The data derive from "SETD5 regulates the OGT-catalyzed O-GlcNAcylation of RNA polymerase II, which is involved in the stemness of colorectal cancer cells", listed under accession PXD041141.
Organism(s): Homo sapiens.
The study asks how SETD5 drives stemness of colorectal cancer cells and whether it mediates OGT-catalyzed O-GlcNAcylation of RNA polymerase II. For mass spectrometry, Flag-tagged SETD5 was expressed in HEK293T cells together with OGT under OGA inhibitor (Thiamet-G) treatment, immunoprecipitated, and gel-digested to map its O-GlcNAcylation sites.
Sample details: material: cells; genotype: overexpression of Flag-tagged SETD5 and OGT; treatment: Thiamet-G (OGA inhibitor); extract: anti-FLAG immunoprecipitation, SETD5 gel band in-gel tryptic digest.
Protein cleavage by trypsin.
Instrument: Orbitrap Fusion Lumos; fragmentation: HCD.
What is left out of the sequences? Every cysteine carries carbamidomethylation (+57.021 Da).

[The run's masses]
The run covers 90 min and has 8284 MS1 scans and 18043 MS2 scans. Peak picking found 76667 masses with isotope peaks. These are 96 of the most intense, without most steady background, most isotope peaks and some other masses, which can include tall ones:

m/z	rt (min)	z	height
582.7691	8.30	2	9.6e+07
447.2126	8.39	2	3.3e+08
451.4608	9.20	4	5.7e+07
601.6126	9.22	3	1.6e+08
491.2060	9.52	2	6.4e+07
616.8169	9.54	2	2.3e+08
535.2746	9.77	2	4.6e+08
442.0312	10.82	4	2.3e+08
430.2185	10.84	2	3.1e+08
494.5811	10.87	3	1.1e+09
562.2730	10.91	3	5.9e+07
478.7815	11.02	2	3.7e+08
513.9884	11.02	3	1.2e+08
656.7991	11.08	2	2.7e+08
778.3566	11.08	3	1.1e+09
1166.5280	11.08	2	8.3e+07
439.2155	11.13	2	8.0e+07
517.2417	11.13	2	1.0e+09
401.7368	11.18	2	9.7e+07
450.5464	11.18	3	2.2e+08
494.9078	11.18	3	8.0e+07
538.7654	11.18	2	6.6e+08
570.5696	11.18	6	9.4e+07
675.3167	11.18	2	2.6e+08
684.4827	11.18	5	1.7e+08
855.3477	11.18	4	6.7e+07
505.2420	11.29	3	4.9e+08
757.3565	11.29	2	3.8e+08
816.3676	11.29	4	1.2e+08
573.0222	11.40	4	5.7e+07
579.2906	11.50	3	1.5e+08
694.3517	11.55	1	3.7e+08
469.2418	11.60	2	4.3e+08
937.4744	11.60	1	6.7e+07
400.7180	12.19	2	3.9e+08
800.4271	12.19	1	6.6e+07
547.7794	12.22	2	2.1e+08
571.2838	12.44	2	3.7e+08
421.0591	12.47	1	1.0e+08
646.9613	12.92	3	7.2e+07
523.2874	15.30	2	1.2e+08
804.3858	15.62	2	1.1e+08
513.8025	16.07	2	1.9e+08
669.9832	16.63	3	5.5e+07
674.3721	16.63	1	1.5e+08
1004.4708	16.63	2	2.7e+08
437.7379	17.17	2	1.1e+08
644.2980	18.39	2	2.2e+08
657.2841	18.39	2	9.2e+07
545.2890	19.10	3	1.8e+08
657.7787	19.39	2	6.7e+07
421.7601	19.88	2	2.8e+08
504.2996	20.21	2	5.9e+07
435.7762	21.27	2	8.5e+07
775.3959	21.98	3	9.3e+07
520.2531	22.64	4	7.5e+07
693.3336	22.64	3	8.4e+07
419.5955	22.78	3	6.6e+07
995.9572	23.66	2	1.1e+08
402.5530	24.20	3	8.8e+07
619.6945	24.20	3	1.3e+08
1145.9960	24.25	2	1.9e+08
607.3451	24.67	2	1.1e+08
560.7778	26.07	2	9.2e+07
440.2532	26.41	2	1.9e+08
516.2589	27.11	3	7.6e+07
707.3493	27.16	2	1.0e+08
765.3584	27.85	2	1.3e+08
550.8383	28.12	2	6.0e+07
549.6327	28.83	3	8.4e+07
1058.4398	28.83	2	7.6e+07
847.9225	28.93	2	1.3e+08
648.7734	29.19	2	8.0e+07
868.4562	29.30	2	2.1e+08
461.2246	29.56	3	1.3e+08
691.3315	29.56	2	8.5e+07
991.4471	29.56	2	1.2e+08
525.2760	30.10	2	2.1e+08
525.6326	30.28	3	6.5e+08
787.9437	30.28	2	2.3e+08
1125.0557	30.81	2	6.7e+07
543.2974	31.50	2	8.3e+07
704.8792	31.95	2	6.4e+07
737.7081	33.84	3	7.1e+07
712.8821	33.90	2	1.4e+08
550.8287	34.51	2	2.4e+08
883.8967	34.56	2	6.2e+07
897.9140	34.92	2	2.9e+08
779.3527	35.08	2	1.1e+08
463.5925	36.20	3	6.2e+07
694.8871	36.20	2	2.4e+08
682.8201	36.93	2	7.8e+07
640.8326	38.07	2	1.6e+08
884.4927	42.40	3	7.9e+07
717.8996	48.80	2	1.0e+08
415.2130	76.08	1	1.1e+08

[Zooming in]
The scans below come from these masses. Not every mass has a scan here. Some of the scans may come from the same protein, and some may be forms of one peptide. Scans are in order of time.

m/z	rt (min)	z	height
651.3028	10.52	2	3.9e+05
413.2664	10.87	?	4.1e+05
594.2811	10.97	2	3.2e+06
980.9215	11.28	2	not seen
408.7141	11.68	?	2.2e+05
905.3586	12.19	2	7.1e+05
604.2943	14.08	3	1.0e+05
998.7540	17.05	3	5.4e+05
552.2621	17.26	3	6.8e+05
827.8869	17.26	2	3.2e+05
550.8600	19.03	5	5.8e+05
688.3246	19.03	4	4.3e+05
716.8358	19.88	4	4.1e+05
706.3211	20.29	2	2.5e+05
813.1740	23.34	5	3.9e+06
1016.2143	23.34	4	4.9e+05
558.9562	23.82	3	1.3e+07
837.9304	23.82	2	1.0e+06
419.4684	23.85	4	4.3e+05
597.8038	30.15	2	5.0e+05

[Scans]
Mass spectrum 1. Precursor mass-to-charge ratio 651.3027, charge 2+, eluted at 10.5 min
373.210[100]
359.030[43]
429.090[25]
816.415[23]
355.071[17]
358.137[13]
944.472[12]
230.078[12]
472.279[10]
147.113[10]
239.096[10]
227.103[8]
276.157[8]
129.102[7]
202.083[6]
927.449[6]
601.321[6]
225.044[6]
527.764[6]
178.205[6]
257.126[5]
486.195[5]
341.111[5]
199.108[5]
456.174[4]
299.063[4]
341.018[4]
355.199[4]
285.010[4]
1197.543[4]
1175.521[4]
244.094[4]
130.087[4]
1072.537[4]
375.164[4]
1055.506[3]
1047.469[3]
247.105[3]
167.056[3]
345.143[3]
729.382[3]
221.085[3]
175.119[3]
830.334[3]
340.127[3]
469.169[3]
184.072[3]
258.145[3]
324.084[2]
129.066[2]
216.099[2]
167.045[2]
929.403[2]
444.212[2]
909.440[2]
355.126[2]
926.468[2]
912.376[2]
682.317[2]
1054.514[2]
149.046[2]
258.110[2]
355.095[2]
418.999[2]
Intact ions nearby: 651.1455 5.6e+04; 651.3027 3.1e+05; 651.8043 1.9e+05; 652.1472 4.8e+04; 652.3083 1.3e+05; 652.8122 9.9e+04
Candidate: NDQQSQEVPEK
Probability correct: 99%
What each peak is: y(1) +K at 147.113; y(2) +E at 276.157; y(3) +P at 373.210; y(4) +V at 472.279; y(5) +E at 601.321; y(6) +Q at 729.382; y(7) +S at 816.415; y(8) +Q at 944.472; y(9) +Q at 1072.537; b(2) +ND at 230.078; b(3) +Q at 358.137; b(4) +Q at 486.195; b(7) +SQE at 830.334; b(8) +V at 929.403; y(1)-H2O at 129.102; y(1)-NH3 at 130.087; y(2)-H2O at 258.145; y(3)-H2O at 355.199; y(8)-H2O at 926.468; y(8)-NH3 at 927.449; y(9)-H2O at 1054.514; y(9)-NH3 at 1055.506; y(9)-H2O²⁺ at 527.764; b(3)-H2O at 340.127; b(3)-NH3 at 341.111; b(4)-NH3 at 469.169; b(8)-NH3 at 912.376; a(2) at 202.083; internal-PE-CO at 199.108; internal-QS at 216.099; internal-PE at 227.103; internal-DQ at 244.094; internal-QQ at 257.126; internal-QE at 258.110; internal-SQE at 345.143; internal-SQEV at 444.212

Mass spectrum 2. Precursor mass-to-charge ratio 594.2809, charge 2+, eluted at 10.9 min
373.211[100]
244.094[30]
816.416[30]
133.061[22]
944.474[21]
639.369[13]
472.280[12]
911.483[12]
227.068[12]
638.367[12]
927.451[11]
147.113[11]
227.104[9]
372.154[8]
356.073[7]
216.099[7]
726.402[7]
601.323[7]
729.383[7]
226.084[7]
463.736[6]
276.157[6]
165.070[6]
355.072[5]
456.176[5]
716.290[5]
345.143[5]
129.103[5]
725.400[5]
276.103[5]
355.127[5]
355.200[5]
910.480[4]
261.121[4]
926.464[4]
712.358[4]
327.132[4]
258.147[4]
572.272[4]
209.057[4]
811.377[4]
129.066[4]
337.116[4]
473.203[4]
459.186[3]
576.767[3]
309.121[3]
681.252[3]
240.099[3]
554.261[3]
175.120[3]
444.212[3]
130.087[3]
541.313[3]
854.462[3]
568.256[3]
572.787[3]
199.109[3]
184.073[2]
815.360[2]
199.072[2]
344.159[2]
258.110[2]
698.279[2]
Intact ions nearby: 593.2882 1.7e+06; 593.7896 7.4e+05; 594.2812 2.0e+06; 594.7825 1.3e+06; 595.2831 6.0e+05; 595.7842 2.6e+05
Compared with scan 1, this peptide measures about 114.04 Da lighter. The peaks in common include that scan's y(1), y(2), y(3), y(4), y(5), y(6), y(7) and y(8). Moved by the same mass: scan 1's b(3) to 244.094 (b(2) here), b(4) to 372.154 (b(3) here), b(7) to 716.290 (b(6) here), b(8) to 815.360 (b(7) here).
Candidate: DQQSQEVPEK
Probability correct: 99%
What each peak is: y(1) +K at 147.113; y(2) +E at 276.157; y(3) +P at 373.211; y(4) +V at 472.280; y(5) +E at 601.323; y(6) +Q at 729.383; y(7) +S at 816.416; y(8) +Q at 944.474; b(2) +DQ at 244.094; b(3) +Q at 372.154; b(4) +S at 459.186; b(6) +QE at 716.290; b(7) +V at 815.360; y(1)-H2O at 129.103; y(1)-NH3 at 130.087; y(2)-H2O at 258.147; y(3)-H2O at 355.200; y(6)-NH3 at 712.358; y(8)-H2O at 926.464; y(8)-NH3 at 927.451; y(8)-H2O²⁺ at 463.736; b(2)-H2O at 226.084; b(2)-NH3 at 227.068; b(3)-NH3 at 355.127; b(6)-H2O at 698.279; a(2) at 216.099; a(3) at 344.159; internal-PE-CO at 199.109; internal-PE at 227.104; internal-QE-H2O at 240.099; internal-QE at 258.110; internal-SQE-H2O at 327.132; internal-SQE at 345.143; internal-SQEV at 444.212; internal-QSQE at 473.203

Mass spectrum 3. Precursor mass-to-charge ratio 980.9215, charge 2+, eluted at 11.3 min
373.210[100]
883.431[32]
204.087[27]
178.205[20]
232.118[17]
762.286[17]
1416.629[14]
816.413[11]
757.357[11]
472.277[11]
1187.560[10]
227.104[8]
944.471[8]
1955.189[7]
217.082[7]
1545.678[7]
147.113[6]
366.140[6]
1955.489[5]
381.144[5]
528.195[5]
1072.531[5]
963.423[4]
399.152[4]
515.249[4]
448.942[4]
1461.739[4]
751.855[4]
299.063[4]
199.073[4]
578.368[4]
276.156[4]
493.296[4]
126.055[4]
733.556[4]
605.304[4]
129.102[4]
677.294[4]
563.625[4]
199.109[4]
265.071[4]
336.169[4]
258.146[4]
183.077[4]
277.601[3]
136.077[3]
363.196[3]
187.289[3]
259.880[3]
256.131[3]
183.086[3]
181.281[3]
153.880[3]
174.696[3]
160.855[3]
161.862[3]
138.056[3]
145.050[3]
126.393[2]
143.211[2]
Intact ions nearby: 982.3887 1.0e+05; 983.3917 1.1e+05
Against scan 1, this peptide measures about 659.24 Da heavier. Shared peaks include scan 1's y(1), y(2), y(3), y(4), y(7), y(8) and y(9).
Candidate: EASEENNDQQSQEVPEK
Probability correct: 99%
What each peak is: y(1) +K at 147.113; y(2) +E at 276.156; y(3) +P at 373.210; y(4) +V at 472.277; y(7) +SQE at 816.413; y(8) +Q at 944.471; y(9) +Q at 1072.531; y(10) +D at 1187.560; y(1)-H2O at 129.102; y(2)-H2O at 258.146; b(2)-H2O at 183.077; b(4)-H2O at 399.152; b(5)-H2O at 528.195

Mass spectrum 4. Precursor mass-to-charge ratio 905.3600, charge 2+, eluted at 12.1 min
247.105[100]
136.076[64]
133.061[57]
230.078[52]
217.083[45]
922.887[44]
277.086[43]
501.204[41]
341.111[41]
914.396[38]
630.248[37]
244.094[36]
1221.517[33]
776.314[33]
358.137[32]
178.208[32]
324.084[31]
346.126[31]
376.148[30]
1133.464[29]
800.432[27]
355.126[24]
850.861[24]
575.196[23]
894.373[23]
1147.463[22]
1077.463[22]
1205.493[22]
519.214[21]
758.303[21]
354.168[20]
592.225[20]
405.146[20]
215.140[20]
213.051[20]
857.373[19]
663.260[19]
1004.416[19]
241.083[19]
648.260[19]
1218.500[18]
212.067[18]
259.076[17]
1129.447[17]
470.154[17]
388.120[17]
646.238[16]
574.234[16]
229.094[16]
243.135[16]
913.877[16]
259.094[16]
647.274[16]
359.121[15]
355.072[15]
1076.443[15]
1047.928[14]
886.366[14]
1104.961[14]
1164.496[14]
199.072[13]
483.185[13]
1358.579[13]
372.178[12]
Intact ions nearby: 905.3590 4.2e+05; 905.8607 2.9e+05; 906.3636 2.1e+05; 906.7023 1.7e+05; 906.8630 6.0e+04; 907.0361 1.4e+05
Candidate: ELEM[+15.9949]EQQNEASEENN
Probability correct: 99%
What each peak is: y(1) +N at 133.061; y(2) +N at 247.105; y(3) +E at 376.148; y(5) +SE at 592.225; y(6) +A at 663.260; b(2) +EL at 243.135; b(3) +E at 372.178; b(4) +M[+15.9949] at 519.214; b(5) +E at 648.260; b(6) +Q at 776.314; b(9) +QNE at 1147.463; b(10) +A at 1218.500; y(2)-H2O at 229.094; y(2)-NH3 at 230.078; y(3)-H2O at 358.137; y(3)-NH3 at 359.121; y(5)-NH3 at 575.196; y(6)-NH3 at 646.238; b(3)-H2O at 354.168; b(4)-H2O at 501.204; b(5)-H2O at 630.248; b(6)-H2O at 758.303; b(7)-H2O at 886.366; b(9)-H2O at 1129.447; a(2) at 215.140; internal-SE-H2O at 199.072; internal-SE at 217.083; internal-EE-H2O at 241.083; internal-NE at 244.094; internal-EM[+15.9949]-H2O at 259.076; internal-EE at 259.094; internal-EM[+15.9949] at 277.086; internal-SEE at 346.126; internal-M[+15.9949]EQ at 405.146

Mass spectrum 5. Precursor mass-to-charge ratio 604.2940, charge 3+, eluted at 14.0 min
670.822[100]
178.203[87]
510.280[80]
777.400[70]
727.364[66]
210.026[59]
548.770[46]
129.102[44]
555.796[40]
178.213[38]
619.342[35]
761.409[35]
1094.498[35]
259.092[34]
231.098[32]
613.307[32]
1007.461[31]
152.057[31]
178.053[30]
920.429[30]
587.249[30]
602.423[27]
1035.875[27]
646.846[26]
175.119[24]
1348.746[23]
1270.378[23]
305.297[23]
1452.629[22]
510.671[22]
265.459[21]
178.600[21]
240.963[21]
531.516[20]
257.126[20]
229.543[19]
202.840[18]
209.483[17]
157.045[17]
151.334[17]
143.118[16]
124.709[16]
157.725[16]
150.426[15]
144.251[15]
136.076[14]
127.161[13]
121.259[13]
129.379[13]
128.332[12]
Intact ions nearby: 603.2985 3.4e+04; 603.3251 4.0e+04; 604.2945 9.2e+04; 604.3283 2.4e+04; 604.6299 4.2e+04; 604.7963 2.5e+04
Candidate: EEVIDDQENLAHSRR
Probability correct: 90%
What each peak is: y(1) +R at 175.119; y(9)²⁺ at 555.796; y(10)²⁺ +D at 613.307; y(11)²⁺ +D at 670.822; y(12)²⁺ +I at 727.364; b(2) +EE at 259.092; a(2) at 231.098

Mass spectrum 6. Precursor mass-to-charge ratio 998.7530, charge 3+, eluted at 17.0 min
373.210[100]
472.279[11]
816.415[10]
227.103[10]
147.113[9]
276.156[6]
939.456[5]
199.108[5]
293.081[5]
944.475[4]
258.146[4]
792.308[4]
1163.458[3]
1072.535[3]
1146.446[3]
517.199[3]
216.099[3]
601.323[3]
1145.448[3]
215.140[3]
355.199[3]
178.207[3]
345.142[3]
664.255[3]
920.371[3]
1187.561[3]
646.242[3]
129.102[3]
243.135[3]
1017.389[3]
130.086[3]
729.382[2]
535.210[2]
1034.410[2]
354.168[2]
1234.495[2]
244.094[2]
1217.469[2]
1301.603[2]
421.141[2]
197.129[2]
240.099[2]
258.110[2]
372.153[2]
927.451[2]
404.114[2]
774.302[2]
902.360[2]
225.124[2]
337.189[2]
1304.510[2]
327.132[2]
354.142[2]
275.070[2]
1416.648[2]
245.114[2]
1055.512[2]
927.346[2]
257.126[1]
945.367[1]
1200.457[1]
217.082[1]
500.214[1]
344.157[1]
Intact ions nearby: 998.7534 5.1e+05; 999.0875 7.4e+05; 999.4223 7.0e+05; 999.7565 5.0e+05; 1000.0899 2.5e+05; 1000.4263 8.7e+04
Compared with scan 3, this peptide measures about 1033.41 Da heavier. Shared peaks include that scan's y(1), y(2), y(3), y(4), y(7), y(8), y(9) and y(10).
Candidate: ELEM[+31.9898]EQQNEASEENNDQQSQEVPEK
Probability correct: 90%
What each peak is: y(1) +K at 147.113; y(2) +E at 276.156; y(3) +P at 373.210; y(4) +V at 472.279; y(5) +E at 601.323; y(6) +Q at 729.382; y(7) +S at 816.415; y(8) +Q at 944.475; y(9) +Q at 1072.535; y(10) +D at 1187.561; y(11) +N at 1301.603; b(2) +EL at 243.135; b(4) +EM[+31.9898] at 535.210; b(5) +E at 664.255; b(6) +Q at 792.308; b(7) +Q at 920.371; b(8) +N at 1034.410; b(9) +E at 1163.458; b(10) +A at 1234.495; y(1)-H2O at 129.102; y(1)-NH3 at 130.086; y(2)-H2O at 258.146; y(3)-H2O at 355.199; y(8)-NH3 at 927.451; y(9)-NH3 at 1055.512; b(2)-H2O at 225.124; b(3)-H2O at 354.168; b(4)-H2O at 517.199; b(5)-H2O at 646.242; b(6)-H2O at 774.302; b(7)-H2O at 902.360; b(8)-NH3 at 1017.389; b(9)-H2O at 1145.448; b(10)-NH3 at 1217.469; b(11)-NH3 at 1304.510; a(2) at 215.140; internal-VP at 197.129; internal-PE-CO at 199.108; internal-QS at 216.099; internal-SE at 217.082; internal-PE at 227.103; internal-EQ-H2O at 240.099; internal-NE at 244.094; internal-QQ at 257.126; internal-EQ at 258.110; internal-EM[+31.9898]-H2O at 275.070; internal-EM[+31.9898] at 293.081; internal-SQE-H2O at 327.132; internal-QQS at 344.157; internal-SQE at 345.142; internal-QNE-H2O at 354.142; internal-QNE at 372.153; internal-M[+31.9898]EQ at 421.141; internal-EQQN at 500.214; b(9)-H2O isotope at 1146.446

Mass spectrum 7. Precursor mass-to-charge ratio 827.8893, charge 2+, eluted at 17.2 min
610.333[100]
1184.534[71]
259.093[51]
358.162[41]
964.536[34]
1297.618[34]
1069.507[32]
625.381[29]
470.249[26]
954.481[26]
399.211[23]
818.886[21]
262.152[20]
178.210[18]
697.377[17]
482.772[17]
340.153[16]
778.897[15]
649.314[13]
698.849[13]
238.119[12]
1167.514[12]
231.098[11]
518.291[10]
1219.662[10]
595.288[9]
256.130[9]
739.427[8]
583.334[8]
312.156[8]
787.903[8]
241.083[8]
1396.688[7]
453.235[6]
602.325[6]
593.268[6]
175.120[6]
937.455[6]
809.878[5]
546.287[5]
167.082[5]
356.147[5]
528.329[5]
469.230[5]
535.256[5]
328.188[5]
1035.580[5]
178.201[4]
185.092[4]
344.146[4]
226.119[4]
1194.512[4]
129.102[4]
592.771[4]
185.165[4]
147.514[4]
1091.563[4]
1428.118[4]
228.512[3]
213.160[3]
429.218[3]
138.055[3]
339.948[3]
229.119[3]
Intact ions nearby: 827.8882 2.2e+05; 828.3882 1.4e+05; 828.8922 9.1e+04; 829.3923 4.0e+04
Against scan 5, the neutral mass is about 156.10 Da lighter. Recurring here: scan 5's b(2) and y(1). Moved by the same mass, divided by the ion's charge: scan 5's y(10)²⁺ to 535.256 (y(9)²⁺ here), y(11)²⁺ to 592.771 (y(10)²⁺ here), y(12)²⁺ to 649.314 (y(11)²⁺ here).
Candidate: EEVIDDQENLAHSR
Probability correct: 99%
What each peak is: y(1) +R at 175.120; y(2) +S at 262.152; y(3) +H at 399.211; y(4) +A at 470.249; y(5) +L at 583.334; y(6) +N at 697.377; y(8) +QE at 954.481; y(9) +D at 1069.507; y(9)²⁺ at 535.256; y(10) +D at 1184.534; y(10)²⁺ at 592.771; y(11) +I at 1297.618; y(11)²⁺ at 649.314; y(12) +V at 1396.688; y(12)²⁺ at 698.849; b(2) +EE at 259.093; b(3) +V at 358.162; y(8)-NH3 at 937.455; y(8)-NH3²⁺ at 469.230; b(2)-H2O at 241.083; b(3)-H2O at 340.153; b(4)-H2O at 453.235; b(10)-H2O at 1167.514; a(2) at 231.098; parent-H2O²⁺ at 818.886; internal-VI-CO at 185.165; internal-VI at 213.160; internal-EV at 229.119; internal-VID at 328.188; internal-IDD at 344.146

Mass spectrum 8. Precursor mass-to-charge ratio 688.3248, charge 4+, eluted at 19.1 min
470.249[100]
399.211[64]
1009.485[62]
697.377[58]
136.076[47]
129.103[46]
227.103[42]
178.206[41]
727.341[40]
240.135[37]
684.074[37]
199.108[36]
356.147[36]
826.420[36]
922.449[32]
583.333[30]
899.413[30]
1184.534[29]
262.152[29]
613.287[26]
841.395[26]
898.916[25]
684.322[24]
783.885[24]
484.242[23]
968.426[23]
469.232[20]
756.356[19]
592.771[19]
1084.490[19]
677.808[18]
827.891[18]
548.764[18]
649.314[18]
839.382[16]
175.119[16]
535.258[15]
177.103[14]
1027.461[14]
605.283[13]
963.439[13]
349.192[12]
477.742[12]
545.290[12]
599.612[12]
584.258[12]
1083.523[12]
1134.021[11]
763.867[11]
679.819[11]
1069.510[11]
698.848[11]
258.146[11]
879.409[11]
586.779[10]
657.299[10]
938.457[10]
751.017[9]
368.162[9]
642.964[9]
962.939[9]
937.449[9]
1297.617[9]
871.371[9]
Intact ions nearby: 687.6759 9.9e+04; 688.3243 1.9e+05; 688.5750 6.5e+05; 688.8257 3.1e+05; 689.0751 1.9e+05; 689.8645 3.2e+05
Against scan 7, the neutral mass is about 1095.51 Da heavier. Shared peaks include that scan's y(6), y(9), y(9)²⁺, y(10), y(10)²⁺, y(11), y(11)²⁺ and y(12)²⁺.
Candidate: PEEKPEEEKEEVIDDQENLAHSR
Probability correct: 99%
What each peak is: y(1) +R at 175.119; y(2) +S at 262.152; y(3) +H at 399.211; y(4) +A at 470.249; y(5) +L at 583.333; y(6) +N at 697.377; y(6)²⁺ at 349.192; y(7) +E at 826.420; y(8)²⁺ +Q at 477.742; y(9) +D at 1069.510; y(9)²⁺ at 535.258; y(10) +D at 1184.534; y(10)²⁺ at 592.771; y(11) +I at 1297.617; y(11)²⁺ at 649.314; y(12)²⁺ +V at 698.848; y(14)²⁺ +EE at 827.891; y(19)²⁺ at 1134.021; y(19)³⁺ at 756.356; b(2) +PE at 227.103; b(3) +E at 356.147; b(4) +K at 484.242; b(7) +PEE at 839.382; b(8) +E at 968.426; b(9)²⁺ +K at 548.764; b(10)²⁺ +E at 613.287; b(11)²⁺ +E at 677.808; b(12)²⁺ +V at 727.341; b(13)²⁺ +I at 783.885; b(14)²⁺ +D at 841.395; b(15)²⁺ +D at 898.916; b(15)³⁺ at 599.612; b(16)²⁺ +Q at 962.939; b(17)²⁺ +E at 1027.461; b(18)²⁺ +N at 1084.490; y(8)-NH3 at 937.449; y(8)-NH3²⁺ at 469.232; y(10)-NH3²⁺ at 584.258; a(2) at 199.108; parent-NH3⁴⁺ at 684.074; internal-EK-H2O at 240.135; internal-EK at 258.146; parent-NH3⁴⁺ isotope at 684.322; b(15)²⁺ isotope at 899.413; y(8)-NH3 isotope at 938.457; b(16)²⁺ isotope at 963.439

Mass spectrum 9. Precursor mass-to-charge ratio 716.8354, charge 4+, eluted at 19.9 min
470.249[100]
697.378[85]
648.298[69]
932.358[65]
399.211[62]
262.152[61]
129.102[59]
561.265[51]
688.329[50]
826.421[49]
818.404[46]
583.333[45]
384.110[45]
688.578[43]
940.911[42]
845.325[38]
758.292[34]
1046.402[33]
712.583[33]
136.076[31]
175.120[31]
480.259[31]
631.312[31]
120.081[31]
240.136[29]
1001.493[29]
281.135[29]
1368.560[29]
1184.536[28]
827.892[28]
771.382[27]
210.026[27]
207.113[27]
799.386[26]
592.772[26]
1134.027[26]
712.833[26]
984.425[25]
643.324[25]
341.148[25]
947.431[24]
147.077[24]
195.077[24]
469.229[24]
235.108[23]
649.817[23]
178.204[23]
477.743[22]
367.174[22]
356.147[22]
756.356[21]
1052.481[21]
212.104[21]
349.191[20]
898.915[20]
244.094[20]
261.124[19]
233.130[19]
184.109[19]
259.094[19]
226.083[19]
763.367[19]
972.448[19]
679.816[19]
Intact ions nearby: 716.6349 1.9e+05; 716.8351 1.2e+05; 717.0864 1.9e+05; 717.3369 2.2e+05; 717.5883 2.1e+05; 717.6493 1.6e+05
Against scan 8, the neutral mass is about 114.04 Da heavier. Shared peaks include scan 8's y(6)²⁺, y(7), y(8)²⁺, y(10), y(10)²⁺, y(14)²⁺, y(19)²⁺ and y(19)³⁺. Moved by the same mass: scan 8's b(2) to 341.148 (b(3) here).
Candidate: NPEEKPEEEKEEVIDDQENLAHSR
Probability correct: 99%
What each peak is: y(1) +R at 175.120; y(2) +S at 262.152; y(3) +H at 399.211; y(4) +A at 470.249; y(5) +L at 583.333; y(6) +N at 697.378; y(6)²⁺ at 349.191; y(6)³⁺ at 233.130; y(7) +E at 826.421; y(8)²⁺ +Q at 477.743; y(10) +DD at 1184.536; y(10)²⁺ at 592.772; y(13)²⁺ +EVI at 763.367; y(14)²⁺ +E at 827.892; y(19)²⁺ at 1134.027; y(19)³⁺ at 756.356; y(23)⁴⁺ at 688.329; b(2) +NP at 212.104; b(3) +E at 341.148; y(8)-NH3²⁺ at 469.229; y(9)-NH3 at 1052.481; b(2)-NH3 at 195.077; a(2) at 184.109; parent-NH3⁴⁺ at 712.583; internal-PEE at 356.147; y(23)⁴⁺ isotope at 688.578; parent-NH3⁴⁺ isotope at 712.833

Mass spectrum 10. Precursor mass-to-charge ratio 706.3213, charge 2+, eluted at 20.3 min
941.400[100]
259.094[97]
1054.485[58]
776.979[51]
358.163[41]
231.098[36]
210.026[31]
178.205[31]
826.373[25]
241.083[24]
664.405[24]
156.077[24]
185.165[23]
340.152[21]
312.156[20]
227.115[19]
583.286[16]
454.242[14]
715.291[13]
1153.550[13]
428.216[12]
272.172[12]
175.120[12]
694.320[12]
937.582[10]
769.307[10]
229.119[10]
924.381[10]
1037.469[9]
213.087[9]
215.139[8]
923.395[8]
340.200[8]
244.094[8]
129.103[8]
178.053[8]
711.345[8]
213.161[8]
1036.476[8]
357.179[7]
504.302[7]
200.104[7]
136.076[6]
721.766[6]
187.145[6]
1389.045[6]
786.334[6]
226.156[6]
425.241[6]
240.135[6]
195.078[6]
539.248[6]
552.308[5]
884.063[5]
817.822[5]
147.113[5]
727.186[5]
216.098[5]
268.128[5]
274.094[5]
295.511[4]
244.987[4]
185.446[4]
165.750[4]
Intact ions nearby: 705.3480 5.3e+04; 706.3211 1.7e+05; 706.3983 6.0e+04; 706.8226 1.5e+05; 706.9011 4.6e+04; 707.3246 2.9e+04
Against scan 7, this peptide measures about 243.14 Da lighter. Recurring here: that scan's b(2) and b(3). Moved by the same mass: scan 7's y(3) to 156.077 (y(1) here), y(4) to 227.115 (y(2) here), y(5) to 340.200 (y(3) here), y(6) to 454.242 (y(4) here), y(8) to 711.345 (y(6) here).
Candidate: EEVIDDQENLAH
Probability correct: 99%
What each peak is: y(1) +H at 156.077; y(2) +A at 227.115; y(3) +L at 340.200; y(4) +N at 454.242; y(5) +E at 583.286; y(6) +Q at 711.345; y(7) +D at 826.373; y(8) +D at 941.400; y(9) +I at 1054.485; y(10) +V at 1153.550; b(2) +EE at 259.094; b(3) +V at 358.163; y(6)-NH3 at 694.320; y(8)-H2O at 923.395; y(8)-NH3 at 924.381; y(9)-H2O at 1036.476; b(2)-H2O at 241.083; b(3)-H2O at 340.152; a(2) at 231.098; internal-VI-CO at 185.165; internal-VI at 213.161; internal-DQ-CO at 216.098; internal-EV at 229.119; internal-DQ at 244.094; internal-ENL at 357.179; internal-ENLA at 428.216

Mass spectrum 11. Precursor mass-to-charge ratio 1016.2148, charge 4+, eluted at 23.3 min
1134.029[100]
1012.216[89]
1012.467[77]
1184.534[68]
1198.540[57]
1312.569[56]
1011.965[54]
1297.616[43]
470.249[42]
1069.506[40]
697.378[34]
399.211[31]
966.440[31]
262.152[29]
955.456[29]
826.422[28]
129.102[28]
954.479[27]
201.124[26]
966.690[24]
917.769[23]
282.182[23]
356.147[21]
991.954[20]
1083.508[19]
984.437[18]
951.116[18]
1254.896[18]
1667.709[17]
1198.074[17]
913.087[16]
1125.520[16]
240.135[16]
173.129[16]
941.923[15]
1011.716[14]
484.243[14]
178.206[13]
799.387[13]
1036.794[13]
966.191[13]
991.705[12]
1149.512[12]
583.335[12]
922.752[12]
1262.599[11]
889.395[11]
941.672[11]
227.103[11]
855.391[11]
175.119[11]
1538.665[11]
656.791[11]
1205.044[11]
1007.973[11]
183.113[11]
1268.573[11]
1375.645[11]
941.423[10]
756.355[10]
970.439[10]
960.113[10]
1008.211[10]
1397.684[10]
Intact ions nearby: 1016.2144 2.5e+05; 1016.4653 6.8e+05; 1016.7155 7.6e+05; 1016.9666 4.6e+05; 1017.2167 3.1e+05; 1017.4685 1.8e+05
Compared with scan 9, the neutral mass is about 1197.52 Da heavier. The peaks in common include scan 9's y(3), y(4), y(5), y(6), y(7), y(10), y(19)²⁺ and y(19)³⁺. Shifted by that mass: scan 9's b(3) to 1538.665 (b(14) here).
Candidate: VTVSSDHEEVDNPEEKPEEEKEEVIDDQENLAHSR
Probability correct: 99%
What each peak is: y(1) +R at 175.119; y(2) +S at 262.152; y(3) +H at 399.211; y(4) +A at 470.249; y(5) +L at 583.335; y(6) +N at 697.378; y(7) +E at 826.422; y(8) +Q at 954.479; y(9) +D at 1069.506; y(10) +D at 1184.534; y(11) +I at 1297.616; y(19)²⁺ at 1134.029; y(19)³⁺ at 756.355; y(20)²⁺ +K at 1198.074; y(21)²⁺ +E at 1262.599; y(23)²⁺ +PE at 1375.645; y(24)³⁺ +N at 955.456; y(32)³⁺ at 1254.896; y(32)⁴⁺ at 941.423; y(33)⁴⁺ +V at 966.191; b(2) +VT at 201.124; b(8) at 855.391; b(9) +E at 984.437; b(10) +V at 1083.508; b(12) +DN at 1312.569; b(12)²⁺ at 656.791; b(14) +PE at 1538.665; b(15) +E at 1667.709; b(23)³⁺ at 889.395; b(25)³⁺ +VI at 960.113; b(27)³⁺ +DD at 1036.794; y(17)-NH3²⁺ at 1012.467; y(19)-NH3²⁺ at 1125.520; b(2)-H2O at 183.113; b(3)-H2O at 282.182; a(2) at 173.129; parent-H2O⁴⁺ at 1011.716; parent-NH3⁴⁺ at 1011.965; internal-PE at 227.103; internal-PEE at 356.147; internal-PEEK at 484.243; y(32)⁴⁺ isotope at 941.672; y(32)⁴⁺ 2nd isotope at 941.923; y(33)⁴⁺ isotope at 966.440; y(33)⁴⁺ 2nd isotope at 966.690; parent-NH3⁴⁺ isotope at 1012.216

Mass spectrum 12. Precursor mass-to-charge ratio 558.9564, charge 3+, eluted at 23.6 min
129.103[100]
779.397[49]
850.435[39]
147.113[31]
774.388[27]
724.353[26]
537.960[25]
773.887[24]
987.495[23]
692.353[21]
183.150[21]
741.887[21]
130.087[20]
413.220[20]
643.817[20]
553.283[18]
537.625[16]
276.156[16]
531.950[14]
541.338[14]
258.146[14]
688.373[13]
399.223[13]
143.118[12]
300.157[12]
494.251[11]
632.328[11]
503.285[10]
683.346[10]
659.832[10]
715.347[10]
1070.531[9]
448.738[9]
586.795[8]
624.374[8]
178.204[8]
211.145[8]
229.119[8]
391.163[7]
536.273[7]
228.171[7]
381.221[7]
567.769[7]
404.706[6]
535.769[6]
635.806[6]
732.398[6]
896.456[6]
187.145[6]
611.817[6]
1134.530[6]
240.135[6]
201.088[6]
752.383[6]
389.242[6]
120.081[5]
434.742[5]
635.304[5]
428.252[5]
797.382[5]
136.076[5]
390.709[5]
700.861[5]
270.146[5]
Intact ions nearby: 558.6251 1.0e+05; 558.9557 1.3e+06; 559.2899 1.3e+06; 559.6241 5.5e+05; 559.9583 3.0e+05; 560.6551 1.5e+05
Candidate: KVEAIM[+15.9949]HAFENLEK
Probability correct: 99%
What each peak is: y(1) +K at 147.113; y(2) +E at 276.156; y(3) +L at 389.242; y(4) +N at 503.285; y(5) +E at 632.328; y(6) +F at 779.397; y(7) +A at 850.435; y(8) +H at 987.495; y(8)²⁺ at 494.251; y(9) +M[+15.9949] at 1134.530; y(9)²⁺ at 567.769; y(11)²⁺ +AI at 659.832; y(12)²⁺ +E at 724.353; y(13)²⁺ +V at 773.887; b(2) +KV at 228.171; b(4) +EA at 428.252; b(5) +I at 541.338; b(6) +M[+15.9949] at 688.373; b(7)²⁺ +H at 413.220; b(8)²⁺ +A at 448.738; b(10)²⁺ +FE at 586.795; b(11)²⁺ +N at 643.817; y(1)-H2O at 129.103; y(1)-NH3 at 130.087; y(2)-H2O at 258.146; y(9)-CH4SO at 1070.531; y(9)-CH4SO²⁺ at 535.769; y(12)-CH4SO²⁺ at 692.353; y(12)-H2O²⁺ at 715.347; y(13)-CH4SO²⁺ at 741.887; b(2)-NH3 at 211.145; b(6)-CH4SO at 624.374; b(7)-NH3²⁺ at 404.706; b(11)-NH3²⁺ at 635.304; parent-CH4SO³⁺ at 537.625; parent-NH3³⁺ at 553.283; internal-EA at 201.088; internal-VE at 229.119; internal-VEA at 300.157; internal-FEN at 391.163; imm(F) at 120.081; y(9)-CH4SO²⁺ isotope at 536.273; parent-CH4SO³⁺ isotope at 537.960; b(11)-NH3²⁺ isotope at 635.806; y(13)²⁺ isotope at 774.388

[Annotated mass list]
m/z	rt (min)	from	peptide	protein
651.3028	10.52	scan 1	NDQQSQEVPEK	SETD5
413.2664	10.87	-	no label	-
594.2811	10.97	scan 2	DQQSQEVPEK	SETD5
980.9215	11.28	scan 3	EASEENNDQQSQEVPEK	SETD5
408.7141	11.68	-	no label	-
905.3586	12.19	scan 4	ELEM[+15.9949]EQQNEASEENN	SETD5
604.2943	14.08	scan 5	EEVIDDQENLAHSRR	SETD5
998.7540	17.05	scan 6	ELEM[+31.9898]EQQNEASEENNDQQSQEVPEK	SETD5
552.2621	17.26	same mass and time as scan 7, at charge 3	EEVIDDQENLAHSR	SETD5
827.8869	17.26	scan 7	EEVIDDQENLAHSR	SETD5
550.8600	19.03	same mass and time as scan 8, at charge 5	PEEKPEEEKEEVIDDQENLAHSR	SETD5
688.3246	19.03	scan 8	PEEKPEEEKEEVIDDQENLAHSR	SETD5
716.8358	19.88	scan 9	NPEEKPEEEKEEVIDDQENLAHSR	SETD5
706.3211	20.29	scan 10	EEVIDDQENLAH	SETD5
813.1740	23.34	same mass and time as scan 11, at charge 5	VTVSSDHEEVDNPEEKPEEEKEEVIDDQENLAHSR	SETD5
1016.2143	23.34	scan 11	VTVSSDHEEVDNPEEKPEEEKEEVIDDQENLAHSR	SETD5
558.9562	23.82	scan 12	KVEAIM[+15.9949]HAFENLEK	SETD5
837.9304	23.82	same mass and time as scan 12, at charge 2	KVEAIM[+15.9949]HAFENLEK	SETD5
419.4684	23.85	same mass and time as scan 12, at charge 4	KVEAIM[+15.9949]HAFENLEK	SETD5
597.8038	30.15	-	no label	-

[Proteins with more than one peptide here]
- Scans 1, 2, 3, 4, 5, 6, 7, 8, 9, 10, 11 and 12: 12 peptides of Histone-lysine N-methyltransferase SETD5 (SETD5, Q9C0A6). These scans cover residues 448-508 and 514-527 of its 1442 residues.